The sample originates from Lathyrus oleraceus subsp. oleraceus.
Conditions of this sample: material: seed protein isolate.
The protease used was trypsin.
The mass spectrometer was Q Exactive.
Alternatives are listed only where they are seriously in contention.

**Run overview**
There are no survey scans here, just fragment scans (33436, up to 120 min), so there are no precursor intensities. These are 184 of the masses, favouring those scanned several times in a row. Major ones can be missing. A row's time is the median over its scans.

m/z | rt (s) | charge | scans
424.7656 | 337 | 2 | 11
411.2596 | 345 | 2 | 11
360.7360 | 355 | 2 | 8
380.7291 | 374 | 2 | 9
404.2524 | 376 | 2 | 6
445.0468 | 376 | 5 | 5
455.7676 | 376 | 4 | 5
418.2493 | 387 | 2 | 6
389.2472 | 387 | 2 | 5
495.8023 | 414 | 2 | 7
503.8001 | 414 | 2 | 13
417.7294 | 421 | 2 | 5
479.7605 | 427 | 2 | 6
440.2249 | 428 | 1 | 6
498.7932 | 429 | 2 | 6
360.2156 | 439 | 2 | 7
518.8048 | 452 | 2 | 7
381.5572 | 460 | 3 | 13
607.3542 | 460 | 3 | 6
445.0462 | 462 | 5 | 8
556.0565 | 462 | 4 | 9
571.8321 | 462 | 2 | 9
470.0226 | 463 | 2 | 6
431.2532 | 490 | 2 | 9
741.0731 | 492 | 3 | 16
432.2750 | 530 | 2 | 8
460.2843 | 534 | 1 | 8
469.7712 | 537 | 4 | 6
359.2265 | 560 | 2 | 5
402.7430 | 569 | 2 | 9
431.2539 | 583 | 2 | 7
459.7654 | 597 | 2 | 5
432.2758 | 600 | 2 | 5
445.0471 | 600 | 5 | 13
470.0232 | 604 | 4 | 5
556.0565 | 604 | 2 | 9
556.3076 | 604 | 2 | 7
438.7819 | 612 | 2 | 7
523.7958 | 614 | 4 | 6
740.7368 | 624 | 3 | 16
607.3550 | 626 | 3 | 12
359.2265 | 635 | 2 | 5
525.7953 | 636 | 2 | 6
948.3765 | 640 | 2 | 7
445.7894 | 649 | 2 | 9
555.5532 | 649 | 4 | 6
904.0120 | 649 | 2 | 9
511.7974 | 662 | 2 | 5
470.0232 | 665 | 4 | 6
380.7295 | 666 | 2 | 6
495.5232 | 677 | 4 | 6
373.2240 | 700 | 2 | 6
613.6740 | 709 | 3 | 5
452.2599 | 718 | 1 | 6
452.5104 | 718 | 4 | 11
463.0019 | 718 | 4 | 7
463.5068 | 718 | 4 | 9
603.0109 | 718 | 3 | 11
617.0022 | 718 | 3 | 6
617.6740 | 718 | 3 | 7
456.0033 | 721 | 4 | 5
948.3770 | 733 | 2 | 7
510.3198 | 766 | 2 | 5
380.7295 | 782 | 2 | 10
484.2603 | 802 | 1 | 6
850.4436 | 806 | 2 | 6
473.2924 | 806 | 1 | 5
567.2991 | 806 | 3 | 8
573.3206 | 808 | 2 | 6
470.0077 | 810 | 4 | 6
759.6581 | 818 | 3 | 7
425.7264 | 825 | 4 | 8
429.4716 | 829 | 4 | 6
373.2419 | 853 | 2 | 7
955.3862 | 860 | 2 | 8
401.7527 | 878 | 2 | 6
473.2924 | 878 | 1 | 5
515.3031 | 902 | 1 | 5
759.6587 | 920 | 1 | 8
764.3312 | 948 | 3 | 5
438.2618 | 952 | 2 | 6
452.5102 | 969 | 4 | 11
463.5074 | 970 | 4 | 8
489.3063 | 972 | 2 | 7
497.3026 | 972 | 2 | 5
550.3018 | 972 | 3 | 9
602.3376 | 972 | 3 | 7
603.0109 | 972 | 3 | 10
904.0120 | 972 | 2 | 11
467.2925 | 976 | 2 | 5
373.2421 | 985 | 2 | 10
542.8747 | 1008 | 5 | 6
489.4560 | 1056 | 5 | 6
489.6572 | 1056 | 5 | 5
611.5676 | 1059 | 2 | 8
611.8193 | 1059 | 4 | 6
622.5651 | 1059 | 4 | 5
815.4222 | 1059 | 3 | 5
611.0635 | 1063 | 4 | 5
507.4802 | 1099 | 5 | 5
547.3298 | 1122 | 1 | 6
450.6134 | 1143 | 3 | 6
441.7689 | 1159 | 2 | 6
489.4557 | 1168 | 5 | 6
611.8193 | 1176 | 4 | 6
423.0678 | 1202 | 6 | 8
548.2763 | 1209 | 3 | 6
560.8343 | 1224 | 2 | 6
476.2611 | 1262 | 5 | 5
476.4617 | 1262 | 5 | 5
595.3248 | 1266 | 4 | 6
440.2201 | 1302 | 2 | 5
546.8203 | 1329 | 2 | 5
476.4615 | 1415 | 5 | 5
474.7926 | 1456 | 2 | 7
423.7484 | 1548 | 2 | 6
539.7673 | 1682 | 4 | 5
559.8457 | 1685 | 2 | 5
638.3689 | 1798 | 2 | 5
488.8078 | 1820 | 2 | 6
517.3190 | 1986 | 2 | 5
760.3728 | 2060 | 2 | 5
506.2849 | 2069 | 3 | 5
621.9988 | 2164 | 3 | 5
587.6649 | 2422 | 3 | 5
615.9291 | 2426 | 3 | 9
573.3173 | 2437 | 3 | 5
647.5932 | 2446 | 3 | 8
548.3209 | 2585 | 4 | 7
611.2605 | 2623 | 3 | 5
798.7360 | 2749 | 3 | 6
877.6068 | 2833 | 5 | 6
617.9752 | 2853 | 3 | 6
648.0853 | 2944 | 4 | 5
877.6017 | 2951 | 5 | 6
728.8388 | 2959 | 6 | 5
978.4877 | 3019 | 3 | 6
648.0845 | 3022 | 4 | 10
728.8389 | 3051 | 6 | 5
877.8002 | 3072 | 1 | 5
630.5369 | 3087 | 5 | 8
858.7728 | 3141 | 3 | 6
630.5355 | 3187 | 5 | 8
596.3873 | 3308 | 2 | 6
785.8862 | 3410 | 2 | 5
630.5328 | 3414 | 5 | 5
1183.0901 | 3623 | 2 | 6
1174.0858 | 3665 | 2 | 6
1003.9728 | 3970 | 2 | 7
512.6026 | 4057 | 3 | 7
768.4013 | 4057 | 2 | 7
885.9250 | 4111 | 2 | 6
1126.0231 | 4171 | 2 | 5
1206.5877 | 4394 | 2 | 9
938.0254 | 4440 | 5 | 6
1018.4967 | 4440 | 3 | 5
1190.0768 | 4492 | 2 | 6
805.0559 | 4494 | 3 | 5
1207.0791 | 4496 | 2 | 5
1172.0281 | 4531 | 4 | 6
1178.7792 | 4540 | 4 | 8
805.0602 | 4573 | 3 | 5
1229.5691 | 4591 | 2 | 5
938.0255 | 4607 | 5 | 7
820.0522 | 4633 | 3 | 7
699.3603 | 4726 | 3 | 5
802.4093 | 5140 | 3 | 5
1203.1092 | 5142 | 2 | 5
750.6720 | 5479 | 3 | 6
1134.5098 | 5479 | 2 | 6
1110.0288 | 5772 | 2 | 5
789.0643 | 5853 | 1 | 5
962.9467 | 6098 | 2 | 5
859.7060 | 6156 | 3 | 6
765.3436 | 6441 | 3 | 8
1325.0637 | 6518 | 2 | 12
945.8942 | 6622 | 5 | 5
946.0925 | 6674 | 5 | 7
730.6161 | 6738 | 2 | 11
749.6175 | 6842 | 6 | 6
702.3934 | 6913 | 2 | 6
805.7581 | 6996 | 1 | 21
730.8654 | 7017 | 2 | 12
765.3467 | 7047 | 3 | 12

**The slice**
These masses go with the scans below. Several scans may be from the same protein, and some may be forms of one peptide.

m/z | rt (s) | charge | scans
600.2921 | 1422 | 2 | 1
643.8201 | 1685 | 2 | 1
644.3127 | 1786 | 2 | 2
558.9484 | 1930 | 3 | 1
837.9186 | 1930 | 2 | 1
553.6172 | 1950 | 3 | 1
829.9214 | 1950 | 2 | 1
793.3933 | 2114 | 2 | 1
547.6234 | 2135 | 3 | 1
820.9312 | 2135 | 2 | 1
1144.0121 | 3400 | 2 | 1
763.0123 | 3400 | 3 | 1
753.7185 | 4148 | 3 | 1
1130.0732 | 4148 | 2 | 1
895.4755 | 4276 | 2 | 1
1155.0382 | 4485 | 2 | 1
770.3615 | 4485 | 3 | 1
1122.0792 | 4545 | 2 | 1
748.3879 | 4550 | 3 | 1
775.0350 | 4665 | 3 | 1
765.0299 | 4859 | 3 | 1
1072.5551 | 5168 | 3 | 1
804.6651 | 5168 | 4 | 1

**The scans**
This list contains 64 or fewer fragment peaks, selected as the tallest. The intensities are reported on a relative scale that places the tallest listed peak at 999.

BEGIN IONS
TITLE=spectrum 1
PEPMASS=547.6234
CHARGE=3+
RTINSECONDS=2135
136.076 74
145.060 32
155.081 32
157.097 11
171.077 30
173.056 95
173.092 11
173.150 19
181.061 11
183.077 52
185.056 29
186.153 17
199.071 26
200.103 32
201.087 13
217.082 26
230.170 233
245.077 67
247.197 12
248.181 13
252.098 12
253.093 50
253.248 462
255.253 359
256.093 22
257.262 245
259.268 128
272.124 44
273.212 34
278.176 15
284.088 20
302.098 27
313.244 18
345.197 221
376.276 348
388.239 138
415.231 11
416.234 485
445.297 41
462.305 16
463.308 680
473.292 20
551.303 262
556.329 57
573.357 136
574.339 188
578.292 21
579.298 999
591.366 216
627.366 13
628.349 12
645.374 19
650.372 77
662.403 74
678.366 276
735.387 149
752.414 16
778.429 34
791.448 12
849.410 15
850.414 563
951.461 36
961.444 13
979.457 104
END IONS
Rank 1: (+229.16)-DAYVGDEAQSK(+229.16)
Confidence: almost certain, 99%
Runners-up: none found
Protein: Actin-7 (KIW84_052038, A0A9D4WLL4)
Explained peaks:
- 376.276: y1
- 463.308: y2
- 591.366: y3
- 662.403: y4
- 791.448: y5
- 345.197: b1
- 416.234: b2
- 579.298: b3
- 678.366: b4
- 735.387: b5
- 850.414: b6
- 979.457: b7
- 445.297: y2-H2O
- 573.357: y3-H2O
- 574.339: y3-NH3
- 645.374: y4-NH3
- 961.444: b7-H2O
- 388.239: a2
- 551.303: a3
- 650.372: a4
- 951.461: a7
- 145.060: internal-GD-CO
- 157.097: internal-VG
- 173.056: internal-GD
- 173.092: internal-EA-CO
- 183.077: internal-EA-H2O
- 200.103: internal-AQ
- 201.087: internal-EA
- 217.082: internal-DE-CO
- 245.077: internal-DE
- 272.124: internal-VGD
- 284.088: internal-GDE-H2O
- 302.098: internal-GDE
- 136.076: immonium Y
- 230.170: whole tag

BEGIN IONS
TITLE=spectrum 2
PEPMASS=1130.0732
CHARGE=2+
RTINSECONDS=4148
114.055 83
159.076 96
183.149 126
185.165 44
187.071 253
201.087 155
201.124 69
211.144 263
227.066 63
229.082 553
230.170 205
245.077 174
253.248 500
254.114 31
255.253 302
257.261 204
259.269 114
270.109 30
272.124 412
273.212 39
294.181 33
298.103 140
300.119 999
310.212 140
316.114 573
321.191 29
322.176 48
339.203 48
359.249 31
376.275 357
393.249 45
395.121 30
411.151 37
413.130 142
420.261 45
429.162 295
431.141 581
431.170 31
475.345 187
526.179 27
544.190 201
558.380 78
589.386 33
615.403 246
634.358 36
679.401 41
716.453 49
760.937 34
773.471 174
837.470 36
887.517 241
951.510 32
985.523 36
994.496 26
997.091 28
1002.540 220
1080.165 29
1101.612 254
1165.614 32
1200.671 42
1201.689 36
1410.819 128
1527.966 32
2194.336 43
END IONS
Rank 1: (+42.01)-ADAEDIQPLVVDNGTGM(+15.99)VK(+229.16)
Confidence: almost certain, 99%
Runners-up: none found
Protein: a variant or close relative of Actin-7 (KIW84_052038, A0A9D4WLL4)
Explained peaks:
- 376.275: y1
- 475.345: y2
- 679.401: y4
- 837.470: y6
- 951.510: y7
- 1165.614: y9
- 114.055: b1
- 229.082: b2
- 300.119: b3
- 429.162: b4
- 544.190: b5
- 359.249: y1-NH3
- 558.380: y3-CH4SO
- 615.403: y4-CH4SO
- 716.453: y5-CH4SO
- 773.471: y6-CH4SO
- 887.517: y7-CH4SO
- 1002.540: y8-CH4SO
- 1101.612: y9-CH4SO
- 1200.671: y10-CH4SO
- 1410.819: y12-CH4SO
- 411.151: b4-H2O
- 526.179: b5-H2O
- 201.087: a2
- 272.124: a3
- 298.103: internal-DAE-H2O
- 310.212: internal-PLV
- 316.114: internal-DAE
- 339.203: internal-IQP
- 431.141: internal-DAED
- 230.170: whole tag

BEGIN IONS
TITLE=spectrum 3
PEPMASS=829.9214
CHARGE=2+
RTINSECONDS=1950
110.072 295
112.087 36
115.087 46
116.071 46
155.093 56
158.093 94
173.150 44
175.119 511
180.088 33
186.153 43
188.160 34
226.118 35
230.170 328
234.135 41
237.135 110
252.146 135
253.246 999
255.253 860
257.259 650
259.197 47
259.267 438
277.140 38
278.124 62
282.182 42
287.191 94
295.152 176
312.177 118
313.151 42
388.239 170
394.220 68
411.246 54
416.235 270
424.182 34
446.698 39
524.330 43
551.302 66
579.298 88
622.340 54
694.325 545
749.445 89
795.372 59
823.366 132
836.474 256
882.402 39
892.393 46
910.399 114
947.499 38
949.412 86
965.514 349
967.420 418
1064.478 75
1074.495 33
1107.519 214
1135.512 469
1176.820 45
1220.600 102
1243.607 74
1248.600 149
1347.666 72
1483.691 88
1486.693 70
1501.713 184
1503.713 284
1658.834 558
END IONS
Rank 1: (+229.16)-GEYDESGPAIVHR
Confidence: almost certain, 99%
Runners-up: none found
Protein: a variant or close relative of Actin-7 (KIW84_052038, A0A9D4WLL4)
Explained peaks:
- 175.119: y1
- 312.177: y2
- 411.246: y3
- 524.330: y4
- 749.445: y7
- 836.474: y8
- 965.514: y9
- 1243.607: y11
- 287.191: b1
- 416.235: b2
- 579.298: b3
- 694.325: b4
- 823.366: b5
- 910.399: b6
- 967.420: b7
- 1064.478: b8
- 1135.512: b9
- 1248.600: b10
- 1347.666: b11
- 158.093: y1-NH3
- 295.152: y2-NH3
- 394.220: y3-NH3
- 947.499: y9-H2O
- 892.393: b6-H2O
- 949.412: b7-H2O
- 259.197: a1
- 388.239: a2
- 551.302: a3
- 795.372: a5
- 882.402: a6
- 1107.519: a9
- 1220.600: a10
- 1658.834: prec
- 226.118: internal-GPA
- 237.135: internal-VH
- 282.182: internal-PAI
- 313.151: internal-SGPA
- 110.072: immonium H
- 112.087: immonium R-NH3
- 230.170: whole tag

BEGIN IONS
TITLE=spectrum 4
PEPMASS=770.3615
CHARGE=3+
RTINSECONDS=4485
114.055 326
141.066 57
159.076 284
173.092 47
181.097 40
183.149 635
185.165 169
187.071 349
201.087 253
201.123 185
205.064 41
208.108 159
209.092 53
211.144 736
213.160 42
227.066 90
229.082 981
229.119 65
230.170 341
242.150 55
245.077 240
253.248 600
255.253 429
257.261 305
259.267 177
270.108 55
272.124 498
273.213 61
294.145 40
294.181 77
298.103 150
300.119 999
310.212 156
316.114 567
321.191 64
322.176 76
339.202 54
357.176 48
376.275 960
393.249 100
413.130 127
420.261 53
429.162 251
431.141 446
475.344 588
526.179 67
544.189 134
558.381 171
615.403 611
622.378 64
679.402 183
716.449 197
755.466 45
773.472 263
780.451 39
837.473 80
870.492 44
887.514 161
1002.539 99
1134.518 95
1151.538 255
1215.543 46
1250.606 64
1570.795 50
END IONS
Rank 1: [+42.0106]-ADAEDIQPLVC[+45.9877]DNGTGM[+15.9949]VK[+229.1629]
Confidence: highly likely, 90%
Runners-up: none found
Protein: Actin-7 (KIW84_052038, A0A9D4WLL4)
Explained peaks:
- 376.275: y1
- 475.344: y2
- 622.378: y3
- 679.402: y4
- 780.451: y5
- 837.473: y6
- 1215.543: y9
- 114.055: b1
- 229.082: b2
- 300.119: b3
- 429.162: b4
- 544.189: b5
- 558.381: y3-CH4SO
- 615.403: y4-CH4SO
- 716.449: y5-CH4SO
- 773.472: y6-CH4SO
- 887.514: y7-CH4SO
- 1002.539: y8-CH4SO
- 1151.538: y9-CH4SO
- 1250.606: y10-CH4SO
- 526.179: b5-H2O
- 201.087: a2
- 272.124: a3
- 298.103: internal-DAE-H2O
- 310.212: internal-PLV
- 316.114: internal-DAE
- 339.202: internal-IQP
- 357.176: internal-DIQ
- 431.141: internal-DAED
- 230.170: whole tag

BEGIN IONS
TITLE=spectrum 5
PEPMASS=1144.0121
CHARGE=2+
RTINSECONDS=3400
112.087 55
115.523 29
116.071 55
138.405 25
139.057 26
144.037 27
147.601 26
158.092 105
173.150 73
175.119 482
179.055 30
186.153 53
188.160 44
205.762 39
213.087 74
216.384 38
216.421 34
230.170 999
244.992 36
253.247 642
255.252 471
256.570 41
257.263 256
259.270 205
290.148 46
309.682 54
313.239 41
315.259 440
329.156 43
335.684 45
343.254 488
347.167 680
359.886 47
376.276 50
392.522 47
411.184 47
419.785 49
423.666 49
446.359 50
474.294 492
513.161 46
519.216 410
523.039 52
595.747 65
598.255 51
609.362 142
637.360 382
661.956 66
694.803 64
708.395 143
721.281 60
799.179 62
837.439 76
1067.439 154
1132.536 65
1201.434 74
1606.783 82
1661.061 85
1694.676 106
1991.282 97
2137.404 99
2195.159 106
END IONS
Rank 1: (+229.16)-IMYAENGPDFGAASDGDGDR
Confidence: almost certain, 99%
Runners-up: none found
Protein: Phosphoglucomutase, chloroplastic (PGMP, Q9SM59)
Explained peaks:
- 175.119: y1
- 290.148: y2
- 347.167: y3
- 519.216: y5
- 721.281: y7
- 1067.439: y11
- 343.254: b1
- 474.294: b2
- 637.360: b3
- 708.395: b4
- 837.439: b5
- 158.092: y1-NH3
- 329.156: y3-H2O
- 315.259: a1
- 609.362: a3
- 213.087: internal-PD
- 112.087: immonium R-NH3
- 230.170: whole tag

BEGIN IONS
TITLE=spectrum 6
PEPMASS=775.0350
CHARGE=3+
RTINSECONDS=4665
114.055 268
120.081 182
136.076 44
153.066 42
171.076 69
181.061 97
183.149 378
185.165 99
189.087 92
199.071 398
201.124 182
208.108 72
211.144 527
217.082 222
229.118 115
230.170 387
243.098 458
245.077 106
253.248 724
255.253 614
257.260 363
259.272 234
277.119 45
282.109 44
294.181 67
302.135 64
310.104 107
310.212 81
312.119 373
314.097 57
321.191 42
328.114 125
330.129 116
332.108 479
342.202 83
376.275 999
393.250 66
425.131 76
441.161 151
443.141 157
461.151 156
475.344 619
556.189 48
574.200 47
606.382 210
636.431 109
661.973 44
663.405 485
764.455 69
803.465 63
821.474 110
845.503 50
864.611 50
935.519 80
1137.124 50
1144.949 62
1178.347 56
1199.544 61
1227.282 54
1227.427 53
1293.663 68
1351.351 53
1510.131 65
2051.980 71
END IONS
Rank 1: [+42.0106]-AESEDIQPLVC[+45.9877]DNGTGMVK[+229.1629]
Confidence: highly likely, 90%
Runners-up: none found
Protein: a variant or close relative of Actin-7 (KIW84_052038, A0A9D4WLL4)
Explained peaks:
- 376.275: y1
- 475.344: y2
- 606.382: y3
- 663.405: y4
- 764.455: y5
- 821.474: y6
- 935.519: y7
- 1199.544: y9
- 114.055: b1
- 243.098: b2
- 330.129: b3
- 574.200: b5
- 803.465: y6-H2O
- 312.119: b3-H2O
- 441.161: b4-H2O
- 556.189: b5-H2O
- 302.135: a3
- 310.212: internal-PLV
- 314.097: internal-SED-H2O
- 332.108: internal-SED
- 461.151: internal-ESED
- 230.170: whole tag

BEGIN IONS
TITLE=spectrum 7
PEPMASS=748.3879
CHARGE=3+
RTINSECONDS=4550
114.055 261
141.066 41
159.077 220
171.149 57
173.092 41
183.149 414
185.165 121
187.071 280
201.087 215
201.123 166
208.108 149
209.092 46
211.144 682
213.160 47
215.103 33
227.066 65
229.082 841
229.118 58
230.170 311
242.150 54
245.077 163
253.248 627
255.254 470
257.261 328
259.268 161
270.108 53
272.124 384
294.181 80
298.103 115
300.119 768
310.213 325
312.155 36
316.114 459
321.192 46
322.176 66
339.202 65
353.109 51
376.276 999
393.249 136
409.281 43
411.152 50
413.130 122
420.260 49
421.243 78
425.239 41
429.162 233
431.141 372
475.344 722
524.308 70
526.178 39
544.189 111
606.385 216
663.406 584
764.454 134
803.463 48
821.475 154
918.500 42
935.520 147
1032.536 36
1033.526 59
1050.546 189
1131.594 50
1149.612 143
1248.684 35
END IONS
Relative to scan 2, the neutral mass is about 15.99 Da lighter. Shared peaks include scan 2's b1, b2, b3, b4, b5, y1 and y2. Shifted by that mass: that scan's y4 to 663.406, y6 to 821.475, y7 to 935.520, y9 to 1149.612.
Rank 1: (+42.01)-ADAEDIQPLVVDNGTGMVK(+229.16)
Confidence: almost certain, 99%
Runners-up: none found
Protein: a variant or close relative of Actin-7 (KIW84_052038, A0A9D4WLL4)
Explained peaks:
- 376.276: y1
- 475.344: y2
- 606.385: y3
- 663.406: y4
- 764.454: y5
- 821.475: y6
- 935.520: y7
- 1050.546: y8
- 1149.612: y9
- 1248.684: y10
- 114.055: b1
- 229.082: b2
- 300.119: b3
- 429.162: b4
- 544.189: b5
- 803.463: y6-H2O
- 918.500: y7-NH3
- 1032.536: y8-H2O
- 1033.526: y8-NH3
- 1131.594: y9-H2O
- 411.152: b4-H2O
- 526.178: b5-H2O
- 201.087: a2
- 272.124: a3
- 141.066: internal-GT-H2O
- 159.077: internal-GT
- 183.149: internal-PL-CO
- 185.165: internal-LV-CO
- 187.071: internal-DA
- 201.123: internal-DI-CO
- 211.144: internal-PL
- 213.160: internal-LV
- 215.103: internal-VD
- 227.066: internal-ED-H2O
- 229.118: internal-DI
- 242.150: internal-IQ
- 245.077: internal-ED
- 298.103: internal-DAE-H2O
- 310.213: internal-PLV
- 316.114: internal-DAE
- 339.202: internal-IQP
- 409.281: internal-PLVV
- 431.141: internal-DAED
- 524.308: internal-PLVVD
- 230.170: whole tag

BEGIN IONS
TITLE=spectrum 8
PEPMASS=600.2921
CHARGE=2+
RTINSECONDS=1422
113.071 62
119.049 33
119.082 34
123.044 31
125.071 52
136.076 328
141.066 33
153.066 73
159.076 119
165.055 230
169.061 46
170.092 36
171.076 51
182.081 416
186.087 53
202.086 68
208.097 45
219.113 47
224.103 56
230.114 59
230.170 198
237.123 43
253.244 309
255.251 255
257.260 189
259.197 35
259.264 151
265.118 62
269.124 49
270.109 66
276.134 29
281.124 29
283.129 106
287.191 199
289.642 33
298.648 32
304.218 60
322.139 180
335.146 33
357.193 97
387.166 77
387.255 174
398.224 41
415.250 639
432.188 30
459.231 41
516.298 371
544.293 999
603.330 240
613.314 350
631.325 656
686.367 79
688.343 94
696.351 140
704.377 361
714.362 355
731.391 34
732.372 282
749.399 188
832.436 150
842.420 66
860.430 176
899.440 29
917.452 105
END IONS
Rank 1: (+229.16)-GQESTQGTY
Confidence: almost certain, 99%
Runners-up: none found
Protein: Oleosin (KIW84_050867, A0A9D4WKG4)
Explained peaks:
- 182.081: y1
- 283.129: y2
- 287.191: b1
- 415.250: b2
- 544.293: b3
- 631.325: b4
- 732.372: b5
- 860.430: b6
- 917.452: b7
- 265.118: y2-H2O
- 322.139: y3-H2O
- 398.224: b2-NH3
- 613.314: b4-H2O
- 714.362: b5-H2O
- 842.420: b6-H2O
- 899.440: b7-H2O
- 259.197: a1
- 387.255: a2
- 516.298: a3
- 603.330: a4
- 704.377: a5
- 832.436: a6
- 141.066: internal-GT-H2O
- 159.076: internal-GT
- 186.087: internal-QG
- 230.114: internal-TQ
- 136.076: immonium Y
- 230.170: whole tag

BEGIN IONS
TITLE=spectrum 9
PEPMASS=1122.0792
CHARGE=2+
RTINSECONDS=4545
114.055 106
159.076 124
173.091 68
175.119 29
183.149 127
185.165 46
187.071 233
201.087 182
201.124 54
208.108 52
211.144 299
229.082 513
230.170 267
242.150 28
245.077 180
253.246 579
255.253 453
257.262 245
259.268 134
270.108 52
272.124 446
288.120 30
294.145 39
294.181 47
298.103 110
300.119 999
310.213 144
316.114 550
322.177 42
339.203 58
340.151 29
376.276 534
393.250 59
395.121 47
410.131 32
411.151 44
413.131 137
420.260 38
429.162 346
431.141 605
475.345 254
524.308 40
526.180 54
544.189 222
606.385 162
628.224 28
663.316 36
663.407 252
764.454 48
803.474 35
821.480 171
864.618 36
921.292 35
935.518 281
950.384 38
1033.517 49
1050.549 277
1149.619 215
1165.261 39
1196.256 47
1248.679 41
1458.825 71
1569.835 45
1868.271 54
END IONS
Same neutral mass as scan 7, in a different charge state and at about the same time. Recurring here: that scan's y3, y4, y5, y6, y7, y8, y9 and y10.
Rank 1: (+42.01)-ADAEDIQPLVVDNGTGMVK(+229.16)
Confidence: almost certain, 99%
Runners-up: none found
Protein: a variant or close relative of Actin-7 (KIW84_052038, A0A9D4WLL4)
Explained peaks:
- 376.276: y1
- 475.345: y2
- 606.385: y3
- 663.407: y4
- 764.454: y5
- 821.480: y6
- 935.518: y7
- 1050.549: y8
- 1149.619: y9
- 1248.679: y10
- 1458.825: y12
- 114.055: b1
- 229.082: b2
- 300.119: b3
- 429.162: b4
- 544.189: b5
- 1033.517: y8-NH3
- 411.151: b4-H2O
- 526.180: b5-H2O
- 201.087: a2
- 272.124: a3
- 159.076: internal-GT
- 183.149: internal-PL-CO
- 187.071: internal-DA
- 211.144: internal-PL
- 242.150: internal-IQ
- 245.077: internal-ED
- 298.103: internal-DAE-H2O
- 310.213: internal-PLV
- 316.114: internal-DAE
- 339.203: internal-IQP
- 431.141: internal-DAED
- 524.308: internal-PLVVD
- 230.170: whole tag

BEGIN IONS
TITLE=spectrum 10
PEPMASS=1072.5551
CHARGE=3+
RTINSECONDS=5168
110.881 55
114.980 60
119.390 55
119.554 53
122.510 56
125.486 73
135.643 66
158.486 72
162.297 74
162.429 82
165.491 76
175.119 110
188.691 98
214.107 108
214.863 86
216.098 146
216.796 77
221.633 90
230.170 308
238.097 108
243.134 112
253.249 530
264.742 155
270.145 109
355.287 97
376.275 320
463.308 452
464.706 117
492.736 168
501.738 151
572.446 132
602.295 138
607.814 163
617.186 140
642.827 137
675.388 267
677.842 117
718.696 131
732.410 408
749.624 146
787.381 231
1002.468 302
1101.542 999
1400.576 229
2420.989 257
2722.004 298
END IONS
Rank 1: (+229.16)-DQEGQSQVLSAALEIVEDENVGPDSK(+229.16)
Confidence: highly likely, 90%
Runners-up: none found
Protein: Phospholipase A-2-activating protein (KIW84_074342, A0A9D4ZXX3)
Explained peaks:
- 376.275: y1
- 463.308: y2
- 675.388: y4
- 732.410: y5
- 602.295: b3
- 787.381: b5
- 1002.468: b7
- 1101.542: b8
- 230.170: whole tag

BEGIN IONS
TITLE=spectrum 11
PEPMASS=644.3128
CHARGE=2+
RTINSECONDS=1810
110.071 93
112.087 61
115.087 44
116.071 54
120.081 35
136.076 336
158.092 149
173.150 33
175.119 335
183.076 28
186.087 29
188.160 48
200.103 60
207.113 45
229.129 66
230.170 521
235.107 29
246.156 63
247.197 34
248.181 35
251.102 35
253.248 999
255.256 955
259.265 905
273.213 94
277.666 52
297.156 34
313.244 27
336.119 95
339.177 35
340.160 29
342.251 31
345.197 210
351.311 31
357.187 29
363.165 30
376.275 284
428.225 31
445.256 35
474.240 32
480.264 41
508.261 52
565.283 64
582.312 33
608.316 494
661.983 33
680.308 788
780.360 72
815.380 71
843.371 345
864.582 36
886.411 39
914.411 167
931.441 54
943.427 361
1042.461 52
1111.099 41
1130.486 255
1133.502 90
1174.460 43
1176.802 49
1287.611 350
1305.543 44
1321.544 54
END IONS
Rank 1: (+229.16)-DYGN(+0.98)YAQAR
Confidence: almost certain, 99%
Runners-up: none found
Protein: Oleosin (KIW84_050867, A0A9D4WKG4)
Explained peaks:
- 175.119: y1
- 246.156: y2
- 445.256: y4
- 608.316: y5
- 780.360: y7
- 943.427: y8
- 345.197: b1
- 508.261: b2
- 565.283: b3
- 680.308: b4
- 843.371: b5
- 914.411: b6
- 1042.461: b7
- 158.092: y1-NH3
- 229.129: y2-NH3
- 357.187: y3-NH3
- 428.225: y4-NH3
- 480.264: a2
- 815.380: a5
- 886.411: a6
- 1287.611: prec
- 336.119: internal-YGN(+0.98)
- 363.165: internal-YAQ
- 112.087: immonium R-NH3
- 136.076: immonium Y
- 230.170: whole tag

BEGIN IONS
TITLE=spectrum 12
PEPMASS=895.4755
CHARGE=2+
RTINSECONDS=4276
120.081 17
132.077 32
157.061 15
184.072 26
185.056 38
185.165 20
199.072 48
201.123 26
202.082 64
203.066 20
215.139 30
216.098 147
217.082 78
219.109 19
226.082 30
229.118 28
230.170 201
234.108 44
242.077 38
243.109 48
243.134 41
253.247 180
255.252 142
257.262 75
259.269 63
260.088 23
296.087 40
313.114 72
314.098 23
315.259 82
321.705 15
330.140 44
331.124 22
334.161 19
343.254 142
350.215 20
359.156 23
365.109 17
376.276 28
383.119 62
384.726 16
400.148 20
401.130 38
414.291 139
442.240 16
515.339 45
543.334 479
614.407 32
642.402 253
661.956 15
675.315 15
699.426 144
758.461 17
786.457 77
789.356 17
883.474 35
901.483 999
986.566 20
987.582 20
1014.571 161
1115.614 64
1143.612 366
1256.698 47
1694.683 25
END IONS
Rank 1: (+229.16)-IAEVGSDIELVSNQS
Confidence: almost certain, 99%
Runners-up: none found
Protein: Phospholipase A-2-activating protein (KIW84_074342, A0A9D4ZXX3)
Explained peaks:
- 234.108: y2
- 343.254: b1
- 414.291: b2
- 543.334: b3
- 642.402: b4
- 699.426: b5
- 786.457: b6
- 901.483: b7
- 1014.571: b8
- 1143.612: b9
- 1256.698: b10
- 216.098: y2-H2O
- 217.082: y2-NH3
- 330.140: y3-H2O
- 331.124: y3-NH3
- 883.474: b7-H2O
- 315.259: a1
- 515.339: a3
- 614.407: a4
- 758.461: a6
- 1115.614: a9
- 184.072: internal-SN-H2O
- 185.056: internal-SD-H2O
- 201.123: internal-EV-CO
- 202.082: internal-SN
- 203.066: internal-SD
- 215.139: internal-IE-CO
- 229.118: internal-EV
- 242.077: internal-GSD-H2O
- 243.109: internal-NQ
- 243.134: internal-IE
- 260.088: internal-GSD
- 359.156: internal-VGSD
- 230.170: whole tag

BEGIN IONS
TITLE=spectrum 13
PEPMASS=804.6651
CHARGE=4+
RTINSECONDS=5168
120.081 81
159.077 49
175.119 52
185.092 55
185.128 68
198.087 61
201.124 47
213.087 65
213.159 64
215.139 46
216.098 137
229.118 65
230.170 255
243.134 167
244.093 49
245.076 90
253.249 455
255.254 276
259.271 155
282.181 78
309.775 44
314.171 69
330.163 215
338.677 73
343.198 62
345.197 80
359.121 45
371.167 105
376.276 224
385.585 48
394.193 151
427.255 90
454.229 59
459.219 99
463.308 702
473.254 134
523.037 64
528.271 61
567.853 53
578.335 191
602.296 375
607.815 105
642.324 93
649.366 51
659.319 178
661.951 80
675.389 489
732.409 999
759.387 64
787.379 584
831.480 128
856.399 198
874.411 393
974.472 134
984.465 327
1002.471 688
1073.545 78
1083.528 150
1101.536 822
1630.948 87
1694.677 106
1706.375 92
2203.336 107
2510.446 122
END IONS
The same neutral mass as scan 10, in a different charge state and at about the same time. Recurring here: that scan's b3, b5, b7, b8, y1, y2, y4 and y5.
Rank 1: (+229.16)-DQEGQSQVLSAALEIVEDENVGPDSK(+229.16)
Confidence: almost certain, 99%
Runners-up: none found
Protein: Phospholipase A-2-activating protein (KIW84_074342, A0A9D4ZXX3)
Explained peaks:
- 376.276: y1
- 463.308: y2
- 578.335: y3
- 675.389: y4
- 732.409: y5
- 831.480: y6
- 345.197: b1
- 473.254: b2
- 602.296: b3
- 659.319: b4
- 787.379: b5
- 874.411: b6
- 1002.471: b7
- 1101.536: b8
- 856.399: b6-H2O
- 984.465: b7-H2O
- 1083.528: b8-H2O
- 759.387: a5
- 974.472: a7
- 1073.545: a8
- 159.077: internal-SA
- 185.092: internal-PD-CO
- 185.128: internal-AL
- 198.087: internal-QS-H2O
- 201.124: internal-LS
- 213.087: internal-PD
- 213.159: internal-VL
- 215.139: internal-LE-CO
- 216.098: internal-QS
- 229.118: internal-VE
- 243.134: internal-LE
- 244.093: internal-EN
- 245.076: internal-ED
- 314.171: internal-ALE
- 343.198: internal-LSAA
- 359.121: internal-DEN
- 427.255: internal-ALEI
- 230.170: whole tag

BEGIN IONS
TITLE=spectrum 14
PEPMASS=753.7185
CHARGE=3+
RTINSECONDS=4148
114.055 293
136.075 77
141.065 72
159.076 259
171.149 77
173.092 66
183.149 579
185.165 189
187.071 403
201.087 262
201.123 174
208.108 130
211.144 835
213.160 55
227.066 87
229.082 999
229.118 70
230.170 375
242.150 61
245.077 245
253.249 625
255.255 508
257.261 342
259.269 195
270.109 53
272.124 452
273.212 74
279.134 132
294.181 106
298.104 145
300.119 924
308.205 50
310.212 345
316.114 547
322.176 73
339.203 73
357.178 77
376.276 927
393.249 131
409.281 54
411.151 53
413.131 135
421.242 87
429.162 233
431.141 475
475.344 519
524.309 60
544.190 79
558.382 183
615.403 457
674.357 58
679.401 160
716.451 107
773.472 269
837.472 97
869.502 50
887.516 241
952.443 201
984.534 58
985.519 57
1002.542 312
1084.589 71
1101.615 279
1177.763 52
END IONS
The same neutral mass as scan 2, in a different charge state and at about the same time. Recurring here: scan 2's b2, b3, b4, b5, y1, y2, y4 and y6.
Rank 1: (+42.01)-ADAEDIQPLVVDNGTGM(+15.99)VK(+229.16)
Confidence: almost certain, 99%
Runners-up: none found
Protein: a variant or close relative of Actin-7 (KIW84_052038, A0A9D4WLL4)
Explained peaks:
- 376.276: y1
- 475.344: y2
- 679.401: y4
- 837.472: y6
- 114.055: b1
- 229.082: b2
- 300.119: b3
- 429.162: b4
- 544.190: b5
- 558.382: y3-CH4SO
- 615.403: y4-CH4SO
- 716.451: y5-CH4SO
- 773.472: y6-CH4SO
- 887.516: y7-CH4SO
- 1002.542: y8-CH4SO
- 1101.615: y9-CH4SO
- 411.151: b4-H2O
- 201.087: a2
- 272.124: a3
- 298.104: internal-DAE-H2O
- 310.212: internal-PLV
- 316.114: internal-DAE
- 339.203: internal-IQP
- 357.178: internal-DIQ
- 409.281: internal-PLVV
- 431.141: internal-DAED
- 524.309: internal-PLVVD
- 230.170: whole tag

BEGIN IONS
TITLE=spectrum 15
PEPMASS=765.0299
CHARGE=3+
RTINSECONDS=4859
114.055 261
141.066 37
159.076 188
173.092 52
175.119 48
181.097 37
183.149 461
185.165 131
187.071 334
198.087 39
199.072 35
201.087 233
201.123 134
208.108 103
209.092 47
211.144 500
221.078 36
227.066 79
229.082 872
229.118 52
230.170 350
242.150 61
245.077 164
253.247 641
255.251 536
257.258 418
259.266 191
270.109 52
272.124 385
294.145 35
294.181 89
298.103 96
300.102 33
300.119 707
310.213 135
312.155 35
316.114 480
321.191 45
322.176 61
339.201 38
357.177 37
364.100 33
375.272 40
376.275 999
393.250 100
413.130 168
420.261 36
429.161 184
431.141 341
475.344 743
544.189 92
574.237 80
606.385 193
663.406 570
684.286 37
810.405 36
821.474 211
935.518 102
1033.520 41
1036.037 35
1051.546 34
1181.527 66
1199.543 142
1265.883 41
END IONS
Relative to scan 4, the neutral mass is about 15.99 Da lighter. The peaks in common include that scan's b1, b2, b3, b4, b5, y1 and y2. Shifted by that mass: scan 4's y3 to 606.385, y4 to 663.406, y6 to 821.474, y9 to 1199.543.
Rank 1: [+42.0106]-ADAEDIQPLVC[+45.9877]DNGTGMVK[+229.1629]
Confidence: highly likely, 90%
Runners-up: none found
Protein: Actin-7 (KIW84_052038, A0A9D4WLL4)
Explained peaks:
- 376.275: y1
- 475.344: y2
- 606.385: y3
- 663.406: y4
- 821.474: y6
- 935.518: y7
- 1199.543: y9
- 114.055: b1
- 229.082: b2
- 300.119: b3
- 429.161: b4
- 544.189: b5
- 1033.520: y8-NH3
- 1181.527: y9-H2O
- 201.087: a2
- 272.124: a3
- 141.066: internal-GT-H2O
- 159.076: internal-GT
- 183.149: internal-PL-CO
- 187.071: internal-DA
- 201.123: internal-DI-CO
- 211.144: internal-PL
- 227.066: internal-ED-H2O
- 229.118: internal-DI
- 242.150: internal-IQ
- 245.077: internal-ED
- 298.103: internal-DAE-H2O
- 310.213: internal-PLV
- 316.114: internal-DAE
- 339.201: internal-IQP
- 357.177: internal-DIQ
- 364.100: internal-VC[+45.9877]D
- 431.141: internal-DAED
- 574.237: internal-PLVC[+45.9877]D
- 230.170: whole tag

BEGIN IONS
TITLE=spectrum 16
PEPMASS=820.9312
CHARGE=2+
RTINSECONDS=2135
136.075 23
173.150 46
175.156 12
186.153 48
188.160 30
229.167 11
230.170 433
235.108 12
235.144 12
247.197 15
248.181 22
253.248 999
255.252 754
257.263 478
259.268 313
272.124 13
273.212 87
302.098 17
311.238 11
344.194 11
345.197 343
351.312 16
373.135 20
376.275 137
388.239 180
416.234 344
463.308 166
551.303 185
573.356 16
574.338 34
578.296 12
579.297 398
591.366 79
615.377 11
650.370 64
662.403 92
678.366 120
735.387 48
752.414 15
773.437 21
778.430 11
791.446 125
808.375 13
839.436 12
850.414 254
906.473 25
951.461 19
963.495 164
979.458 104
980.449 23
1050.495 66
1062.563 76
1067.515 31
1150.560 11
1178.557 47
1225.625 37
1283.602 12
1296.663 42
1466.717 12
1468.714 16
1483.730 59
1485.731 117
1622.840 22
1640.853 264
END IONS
The same neutral mass as scan 1, at another charge and at about the same time. Shared peaks include that scan's b5, b6, b7, y1, y2, y3, y4 and y5.
Rank 1: (+229.16)-DAYVGDEAQSK(+229.16)
Confidence: almost certain, 99%
Runners-up: none found
Protein: Actin-7 (KIW84_052038, A0A9D4WLL4)
Explained peaks:
- 376.275: y1
- 463.308: y2
- 591.366: y3
- 662.403: y4
- 791.446: y5
- 906.473: y6
- 963.495: y7
- 1062.563: y8
- 1225.625: y9
- 1296.663: y10
- 345.197: b1
- 416.234: b2
- 579.297: b3
- 678.366: b4
- 735.387: b5
- 850.414: b6
- 979.458: b7
- 1050.495: b8
- 1178.557: b9
- 573.356: y3-H2O
- 574.338: y3-NH3
- 773.437: y5-H2O
- 388.239: a2
- 551.303: a3
- 650.370: a4
- 951.461: a7
- 1150.560: a9
- 1640.853: prec
- 235.108: internal-AY
- 272.124: internal-VGD
- 302.098: internal-GDE
- 373.135: internal-GDEA
- 136.075: immonium Y
- 230.170: whole tag

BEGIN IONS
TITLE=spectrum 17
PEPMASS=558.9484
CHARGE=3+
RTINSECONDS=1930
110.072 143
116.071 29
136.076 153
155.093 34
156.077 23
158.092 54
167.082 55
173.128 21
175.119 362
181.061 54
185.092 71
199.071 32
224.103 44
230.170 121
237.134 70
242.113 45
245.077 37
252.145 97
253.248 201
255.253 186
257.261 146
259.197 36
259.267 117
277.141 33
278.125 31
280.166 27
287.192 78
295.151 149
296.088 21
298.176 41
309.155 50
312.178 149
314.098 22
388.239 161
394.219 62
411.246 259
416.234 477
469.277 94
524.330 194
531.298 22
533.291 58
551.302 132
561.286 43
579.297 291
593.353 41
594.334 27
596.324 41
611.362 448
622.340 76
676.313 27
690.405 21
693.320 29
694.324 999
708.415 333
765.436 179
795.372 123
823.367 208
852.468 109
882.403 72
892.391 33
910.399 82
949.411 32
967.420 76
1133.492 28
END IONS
Rank 1: (+229.16)-GEYDESGPSIVHR
Confidence: almost certain, 99%
Runners-up: none found
Protein: Actin-7 (KIW84_052038, A0A9D4WLL4)
Explained peaks:
- 175.119: y1
- 312.178: y2
- 411.246: y3
- 524.330: y4
- 611.362: y5
- 708.415: y6
- 765.436: y7
- 852.468: y8
- 287.192: b1
- 416.234: b2
- 579.297: b3
- 694.324: b4
- 823.367: b5
- 910.399: b6
- 967.420: b7
- 158.092: y1-NH3
- 295.151: y2-NH3
- 394.219: y3-NH3
- 593.353: y5-H2O
- 594.334: y5-NH3
- 690.405: y6-H2O
- 561.286: b3-H2O
- 676.313: b4-H2O
- 892.391: b6-H2O
- 949.411: b7-H2O
- 1133.492: b9-H2O
- 259.197: a1
- 388.239: a2
- 551.302: a3
- 795.372: a5
- 882.403: a6
- 167.082: internal-PS-H2O
- 185.092: internal-PS
- 224.103: internal-SGP-H2O
- 237.134: internal-VH
- 242.113: internal-SGP
- 245.077: internal-DE
- 280.166: internal-PSI-H2O
- 298.176: internal-PSI
- 110.072: immonium H
- 136.076: immonium Y
- 230.170: whole tag

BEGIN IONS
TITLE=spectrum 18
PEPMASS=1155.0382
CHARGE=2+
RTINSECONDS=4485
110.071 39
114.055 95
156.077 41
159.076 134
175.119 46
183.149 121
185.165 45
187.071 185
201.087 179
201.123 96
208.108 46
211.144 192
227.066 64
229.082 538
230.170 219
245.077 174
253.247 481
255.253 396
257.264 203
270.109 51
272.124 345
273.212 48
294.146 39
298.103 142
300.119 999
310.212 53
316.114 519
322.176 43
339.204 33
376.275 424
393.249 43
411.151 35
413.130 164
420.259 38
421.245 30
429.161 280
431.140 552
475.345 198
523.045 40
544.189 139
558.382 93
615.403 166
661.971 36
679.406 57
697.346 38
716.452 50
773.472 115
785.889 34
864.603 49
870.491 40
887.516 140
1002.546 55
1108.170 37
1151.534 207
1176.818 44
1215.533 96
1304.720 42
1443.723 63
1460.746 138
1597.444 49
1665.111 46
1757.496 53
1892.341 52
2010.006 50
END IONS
The same neutral mass as scan 4, at another charge and at about the same time. Shared peaks include scan 4's b2, b3, b4, b5, y1, y2, y4 and y9.
Rank 1: [+42.0106]-ADAEDIQPLVC[+45.9877]DNGTGM[+15.9949]VK[+229.1629]
Confidence: highly likely, 90%
Runners-up: none found
Protein: Actin-7 (KIW84_052038, A0A9D4WLL4)
Explained peaks:
- 376.275: y1
- 475.345: y2
- 679.406: y4
- 1215.533: y9
- 114.055: b1
- 229.082: b2
- 300.119: b3
- 429.161: b4
- 544.189: b5
- 558.382: y3-CH4SO
- 615.403: y4-CH4SO
- 716.452: y5-CH4SO
- 773.472: y6-CH4SO
- 887.516: y7-CH4SO
- 1002.546: y8-CH4SO
- 1151.534: y9-CH4SO
- 1460.746: y12-CH4SO
- 411.151: b4-H2O
- 201.087: a2
- 272.124: a3
- 298.103: internal-DAE-H2O
- 310.212: internal-PLV
- 316.114: internal-DAE
- 339.204: internal-IQP
- 431.140: internal-DAED
- 230.170: whole tag

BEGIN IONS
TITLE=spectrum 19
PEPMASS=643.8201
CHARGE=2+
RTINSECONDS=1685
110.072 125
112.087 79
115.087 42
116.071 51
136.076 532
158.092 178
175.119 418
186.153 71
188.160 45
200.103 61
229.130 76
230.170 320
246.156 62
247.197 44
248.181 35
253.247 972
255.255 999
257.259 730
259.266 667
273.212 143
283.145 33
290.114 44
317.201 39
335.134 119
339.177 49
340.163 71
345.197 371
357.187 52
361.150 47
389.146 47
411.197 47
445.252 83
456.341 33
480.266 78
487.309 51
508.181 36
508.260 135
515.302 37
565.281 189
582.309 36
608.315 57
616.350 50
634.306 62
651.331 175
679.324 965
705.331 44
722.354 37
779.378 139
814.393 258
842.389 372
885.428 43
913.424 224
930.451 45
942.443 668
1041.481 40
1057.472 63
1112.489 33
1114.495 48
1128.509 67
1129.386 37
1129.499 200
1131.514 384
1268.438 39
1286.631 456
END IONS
Relative to scan 11, this peptide measures about 0.99 Da lighter. Shared peaks include that scan's b1, b2, b3, y1, y2, y4 and y5. Shifted by that mass: scan 11's b4 to 679.324, b5 to 842.389, b6 to 913.424, b7 to 1041.481, y7 to 779.378.
Rank 1: (+229.16)-DYGNYAQAR
Confidence: almost certain, 99%
Runners-up: none found
Protein: Oleosin (KIW84_050867, A0A9D4WKG4)
Explained peaks:
- 175.119: y1
- 246.156: y2
- 445.252: y4
- 608.315: y5
- 722.354: y6
- 779.378: y7
- 942.443: y8
- 345.197: b1
- 508.260: b2
- 565.281: b3
- 679.324: b4
- 842.389: b5
- 913.424: b6
- 1041.481: b7
- 158.092: y1-NH3
- 229.130: y2-NH3
- 357.187: y3-NH3
- 705.331: y6-NH3
- 317.201: a1
- 480.266: a2
- 651.331: a4
- 814.393: a5
- 885.428: a6
- 1286.631: prec
- 200.103: internal-AQ
- 335.134: internal-YGN
- 112.087: immonium R-NH3
- 136.076: immonium Y
- 230.170: whole tag

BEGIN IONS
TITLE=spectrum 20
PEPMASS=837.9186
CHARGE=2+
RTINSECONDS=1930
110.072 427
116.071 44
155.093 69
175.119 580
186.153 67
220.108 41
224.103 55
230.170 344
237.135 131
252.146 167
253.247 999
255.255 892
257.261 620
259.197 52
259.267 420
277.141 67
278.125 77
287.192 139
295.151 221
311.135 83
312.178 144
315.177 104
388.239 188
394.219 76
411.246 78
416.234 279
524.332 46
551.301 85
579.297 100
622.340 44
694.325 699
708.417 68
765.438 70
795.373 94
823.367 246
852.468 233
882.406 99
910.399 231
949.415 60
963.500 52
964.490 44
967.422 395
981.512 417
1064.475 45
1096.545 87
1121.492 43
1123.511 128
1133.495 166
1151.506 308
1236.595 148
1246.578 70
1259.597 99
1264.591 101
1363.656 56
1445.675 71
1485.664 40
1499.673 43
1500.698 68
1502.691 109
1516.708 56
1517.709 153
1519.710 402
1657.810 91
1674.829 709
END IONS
The same neutral mass as scan 17, in a different charge state and at about the same time. Recurring here: that scan's b7, y1, y2, y3, y4, y6, y7 and y8.
Rank 1: (+229.16)-GEYDESGPSIVHR
Confidence: almost certain, 99%
Runners-up: none found
Protein: Actin-7 (KIW84_052038, A0A9D4WLL4)
Explained peaks:
- 175.119: y1
- 312.178: y2
- 411.246: y3
- 524.332: y4
- 708.417: y6
- 765.438: y7
- 852.468: y8
- 981.512: y9
- 1096.545: y10
- 1259.597: y11
- 287.192: b1
- 416.234: b2
- 579.297: b3
- 694.325: b4
- 823.367: b5
- 910.399: b6
- 967.422: b7
- 1064.475: b8
- 1151.506: b9
- 1264.591: b10
- 1363.656: b11
- 295.151: y2-NH3
- 394.219: y3-NH3
- 963.500: y9-H2O
- 964.490: y9-NH3
- 949.415: b7-H2O
- 1133.495: b9-H2O
- 1246.578: b10-H2O
- 259.197: a1
- 388.239: a2
- 551.301: a3
- 795.373: a5
- 882.406: a6
- 1123.511: a9
- 1236.595: a10
- 1674.829: prec
- 237.135: internal-VH
- 110.072: immonium H
- 230.170: whole tag

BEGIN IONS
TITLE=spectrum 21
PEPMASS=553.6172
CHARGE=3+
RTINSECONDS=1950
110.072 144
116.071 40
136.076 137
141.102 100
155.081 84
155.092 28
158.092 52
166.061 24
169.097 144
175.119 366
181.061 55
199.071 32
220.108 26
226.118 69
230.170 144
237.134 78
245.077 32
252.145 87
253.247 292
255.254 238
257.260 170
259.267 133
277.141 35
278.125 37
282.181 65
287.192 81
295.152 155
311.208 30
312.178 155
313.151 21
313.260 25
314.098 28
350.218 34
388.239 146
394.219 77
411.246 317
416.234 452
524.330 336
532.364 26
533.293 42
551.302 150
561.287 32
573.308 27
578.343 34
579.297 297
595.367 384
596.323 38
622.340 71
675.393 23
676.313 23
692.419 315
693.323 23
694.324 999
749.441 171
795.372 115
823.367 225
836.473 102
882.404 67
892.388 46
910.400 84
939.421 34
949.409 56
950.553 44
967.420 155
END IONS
Same neutral mass as scan 3, in a different charge state and at about the same time. The peaks in common include that scan's b6, b7, y1, y2, y3, y4, y7 and y8.
Rank 1: (+229.16)-GEYDESGPAIVHR
Confidence: almost certain, 99%
Runners-up: none found
Protein: a variant or close relative of Actin-7 (KIW84_052038, A0A9D4WLL4)
Explained peaks:
- 175.119: y1
- 312.178: y2
- 411.246: y3
- 524.330: y4
- 595.367: y5
- 692.419: y6
- 749.441: y7
- 836.473: y8
- 287.192: b1
- 416.234: b2
- 579.297: b3
- 694.324: b4
- 823.367: b5
- 910.400: b6
- 967.420: b7
- 158.092: y1-NH3
- 295.152: y2-NH3
- 394.219: y3-NH3
- 578.343: y5-NH3
- 675.393: y6-NH3
- 561.287: b3-H2O
- 676.313: b4-H2O
- 892.388: b6-H2O
- 949.409: b7-H2O
- 388.239: a2
- 551.302: a3
- 795.372: a5
- 882.404: a6
- 939.421: a7
- 141.102: internal-PA-CO
- 155.081: internal-GP
- 169.097: internal-PA
- 226.118: internal-GPA
- 237.134: internal-VH
- 245.077: internal-DE
- 282.181: internal-PAI
- 313.151: internal-SGPA
- 350.218: internal-IVH
- 110.072: immonium H
- 136.076: immonium Y
- 230.170: whole tag

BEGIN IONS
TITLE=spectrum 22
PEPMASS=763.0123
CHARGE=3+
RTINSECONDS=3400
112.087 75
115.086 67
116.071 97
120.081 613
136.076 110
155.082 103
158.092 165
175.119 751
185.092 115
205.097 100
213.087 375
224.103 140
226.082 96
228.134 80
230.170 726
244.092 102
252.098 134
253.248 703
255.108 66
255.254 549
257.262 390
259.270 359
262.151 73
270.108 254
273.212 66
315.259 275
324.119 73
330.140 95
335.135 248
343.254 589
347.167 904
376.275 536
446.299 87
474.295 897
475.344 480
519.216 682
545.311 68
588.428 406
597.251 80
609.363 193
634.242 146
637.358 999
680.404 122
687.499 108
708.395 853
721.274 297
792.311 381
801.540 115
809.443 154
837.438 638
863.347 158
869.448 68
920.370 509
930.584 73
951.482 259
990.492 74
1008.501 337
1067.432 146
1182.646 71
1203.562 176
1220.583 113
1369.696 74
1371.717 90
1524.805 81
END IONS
The same neutral mass as scan 5, at another charge and at about the same time. Recurring here: scan 5's b3, b4, b5, y1, y3, y5, y7 and y11.
Rank 1: (+229.16)-IMYAENGPDFGAASDGDGDR
Confidence: almost certain, 99%
Runners-up: none found
Protein: Phosphoglucomutase, chloroplastic (PGMP, Q9SM59)
Explained peaks:
- 175.119: y1
- 347.167: y3
- 519.216: y5
- 634.242: y6
- 721.274: y7
- 792.311: y8
- 863.347: y9
- 920.370: y10
- 1067.432: y11
- 343.254: b1
- 474.295: b2
- 637.358: b3
- 708.395: b4
- 837.438: b5
- 951.482: b6
- 1008.501: b7
- 1220.583: b9
- 158.092: y1-NH3
- 330.140: y3-NH3
- 990.492: b7-H2O
- 1203.562: b9-NH3
- 315.259: a1
- 446.299: a2
- 609.363: a3
- 680.404: a4
- 809.443: a5
- 155.082: internal-GP
- 185.092: internal-PD-CO
- 205.097: internal-FG
- 213.087: internal-PD
- 226.082: internal-EN-H2O
- 244.092: internal-EN
- 270.108: internal-GPD
- 112.087: immonium R-NH3
- 120.081: immonium F
- 136.076: immonium Y
- 230.170: whole tag

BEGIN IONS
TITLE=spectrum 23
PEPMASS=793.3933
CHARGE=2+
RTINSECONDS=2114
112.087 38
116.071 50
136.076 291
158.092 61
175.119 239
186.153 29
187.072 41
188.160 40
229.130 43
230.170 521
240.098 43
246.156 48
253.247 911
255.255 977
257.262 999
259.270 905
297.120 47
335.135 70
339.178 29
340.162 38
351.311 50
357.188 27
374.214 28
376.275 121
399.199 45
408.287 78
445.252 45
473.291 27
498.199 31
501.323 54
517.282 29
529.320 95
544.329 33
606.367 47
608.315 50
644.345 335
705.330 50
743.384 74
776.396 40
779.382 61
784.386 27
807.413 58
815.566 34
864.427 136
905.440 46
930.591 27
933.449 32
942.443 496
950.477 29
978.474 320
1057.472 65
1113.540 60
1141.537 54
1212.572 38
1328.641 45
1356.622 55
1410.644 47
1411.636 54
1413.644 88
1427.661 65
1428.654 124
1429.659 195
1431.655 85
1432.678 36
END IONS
Relative to scan 19, this peptide measures about 299.15 Da heavier. Shared peaks include scan 19's y1, y2, y4, y5, y7 and y8. Shifted by that mass: scan 19's b1 to 644.345 (b3 here), b2 to 807.413 (b4 here), b3 to 864.427 (b5 here), b4 to 978.474 (b6 here), b5 to 1141.537 (b7 here).
Rank 1: (+229.16)-AK(+100.02)DYGNYAQAR
Confidence: highly likely, 90%
Runners-up: none found
Protein: Oleosin (KIW84_050867, A0A9D4WKG4)
Explained peaks:
- 175.119: y1
- 246.156: y2
- 374.214: y3
- 445.252: y4
- 608.315: y5
- 779.382: y7
- 942.443: y8
- 1057.472: y9
- 529.320: b2
- 644.345: b3
- 807.413: b4
- 864.427: b5
- 978.474: b6
- 1141.537: b7
- 1212.572: b8
- 158.092: y1-NH3
- 229.130: y2-NH3
- 357.188: y3-NH3
- 705.330: y6-NH3
- 501.323: a2
- 950.477: a6
- 1113.540: a7
- 784.386: prec-H2O 2+
- 335.135: internal-YGN
- 498.199: internal-YGNY
- 112.087: immonium R-NH3
- 136.076: immonium Y
- 230.170: whole tag

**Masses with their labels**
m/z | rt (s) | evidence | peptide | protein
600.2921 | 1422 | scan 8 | (+229.16)-GQESTQGTY | Oleosin (A0A9D4WKG4)
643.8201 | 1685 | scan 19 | (+229.16)-DYGNYAQAR | Oleosin (A0A9D4WKG4)
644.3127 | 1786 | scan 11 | (+229.16)-DYGN(+0.98)YAQAR | Oleosin (A0A9D4WKG4)
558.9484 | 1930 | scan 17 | (+229.16)-GEYDESGPSIVHR | Actin-7 (A0A9D4WLL4)
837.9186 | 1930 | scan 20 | (+229.16)-GEYDESGPSIVHR | Actin-7 (A0A9D4WLL4)
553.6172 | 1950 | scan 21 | (+229.16)-GEYDESGPAIVHR | a variant or close relative of Actin-7 (A0A9D4WLL4)
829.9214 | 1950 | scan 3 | (+229.16)-GEYDESGPAIVHR | a variant or close relative of Actin-7 (A0A9D4WLL4)
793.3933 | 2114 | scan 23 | (+229.16)-AK(+100.02)DYGNYAQAR | Oleosin (A0A9D4WKG4)
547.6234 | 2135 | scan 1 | (+229.16)-DAYVGDEAQSK(+229.16) | Actin-7 (A0A9D4WLL4)
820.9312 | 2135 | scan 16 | (+229.16)-DAYVGDEAQSK(+229.16) | Actin-7 (A0A9D4WLL4)
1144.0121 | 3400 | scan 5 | (+229.16)-IMYAENGPDFGAASDGDGDR | PGMP
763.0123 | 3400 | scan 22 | (+229.16)-IMYAENGPDFGAASDGDGDR | PGMP
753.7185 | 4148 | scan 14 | (+42.01)-ADAEDIQPLVVDNGTGM(+15.99)VK(+229.16) | a variant or close relative of Actin-7 (A0A9D4WLL4)
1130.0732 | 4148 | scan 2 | (+42.01)-ADAEDIQPLVVDNGTGM(+15.99)VK(+229.16) | a variant or close relative of Actin-7 (A0A9D4WLL4)
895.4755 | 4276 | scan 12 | (+229.16)-IAEVGSDIELVSNQS | Phospholipase A-2-activating protein (A0A9D4ZXX3)
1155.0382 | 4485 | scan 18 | [+42.0106]-ADAEDIQPLVC[+45.9877]DNGTGM[+15.9949]VK[+229.1629] | Actin-7 (A0A9D4WLL4)
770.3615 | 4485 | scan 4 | [+42.0106]-ADAEDIQPLVC[+45.9877]DNGTGM[+15.9949]VK[+229.1629] | Actin-7 (A0A9D4WLL4)
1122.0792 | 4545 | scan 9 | (+42.01)-ADAEDIQPLVVDNGTGMVK(+229.16) | a variant or close relative of Actin-7 (A0A9D4WLL4)
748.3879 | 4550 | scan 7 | (+42.01)-ADAEDIQPLVVDNGTGMVK(+229.16) | a variant or close relative of Actin-7 (A0A9D4WLL4)
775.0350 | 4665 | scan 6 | [+42.0106]-AESEDIQPLVC[+45.9877]DNGTGMVK[+229.1629] | a variant or close relative of Actin-7 (A0A9D4WLL4)
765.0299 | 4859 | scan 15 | [+42.0106]-ADAEDIQPLVC[+45.9877]DNGTGMVK[+229.1629] | Actin-7 (A0A9D4WLL4)
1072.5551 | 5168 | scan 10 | (+229.16)-DQEGQSQVLSAALEIVEDENVGPDSK(+229.16) | Phospholipase A-2-activating protein (A0A9D4ZXX3)
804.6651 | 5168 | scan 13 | (+229.16)-DQEGQSQVLSAALEIVEDENVGPDSK(+229.16) | Phospholipase A-2-activating protein (A0A9D4ZXX3)

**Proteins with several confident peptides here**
- Scans 1, 2, 3, 4, 6, 7, 9, 14, 15, 16, 17, 18, 20 and 21: 6 peptides of Actin-7 (KIW84_052038, A0A9D4WLL4) or of its close relatives.
- Scans 8, 11, 19 and 23: 3 peptides of Oleosin (KIW84_050867, A0A9D4WKG4). These scans cover residues 139-158 of its 158 residues.
- Scans 10, 12 and 13: 2 peptides of Phospholipase A-2-activating protein (KIW84_074342, A0A9D4ZXX3). These scans cover residues 676-701 and 741-755 of its 755 residues.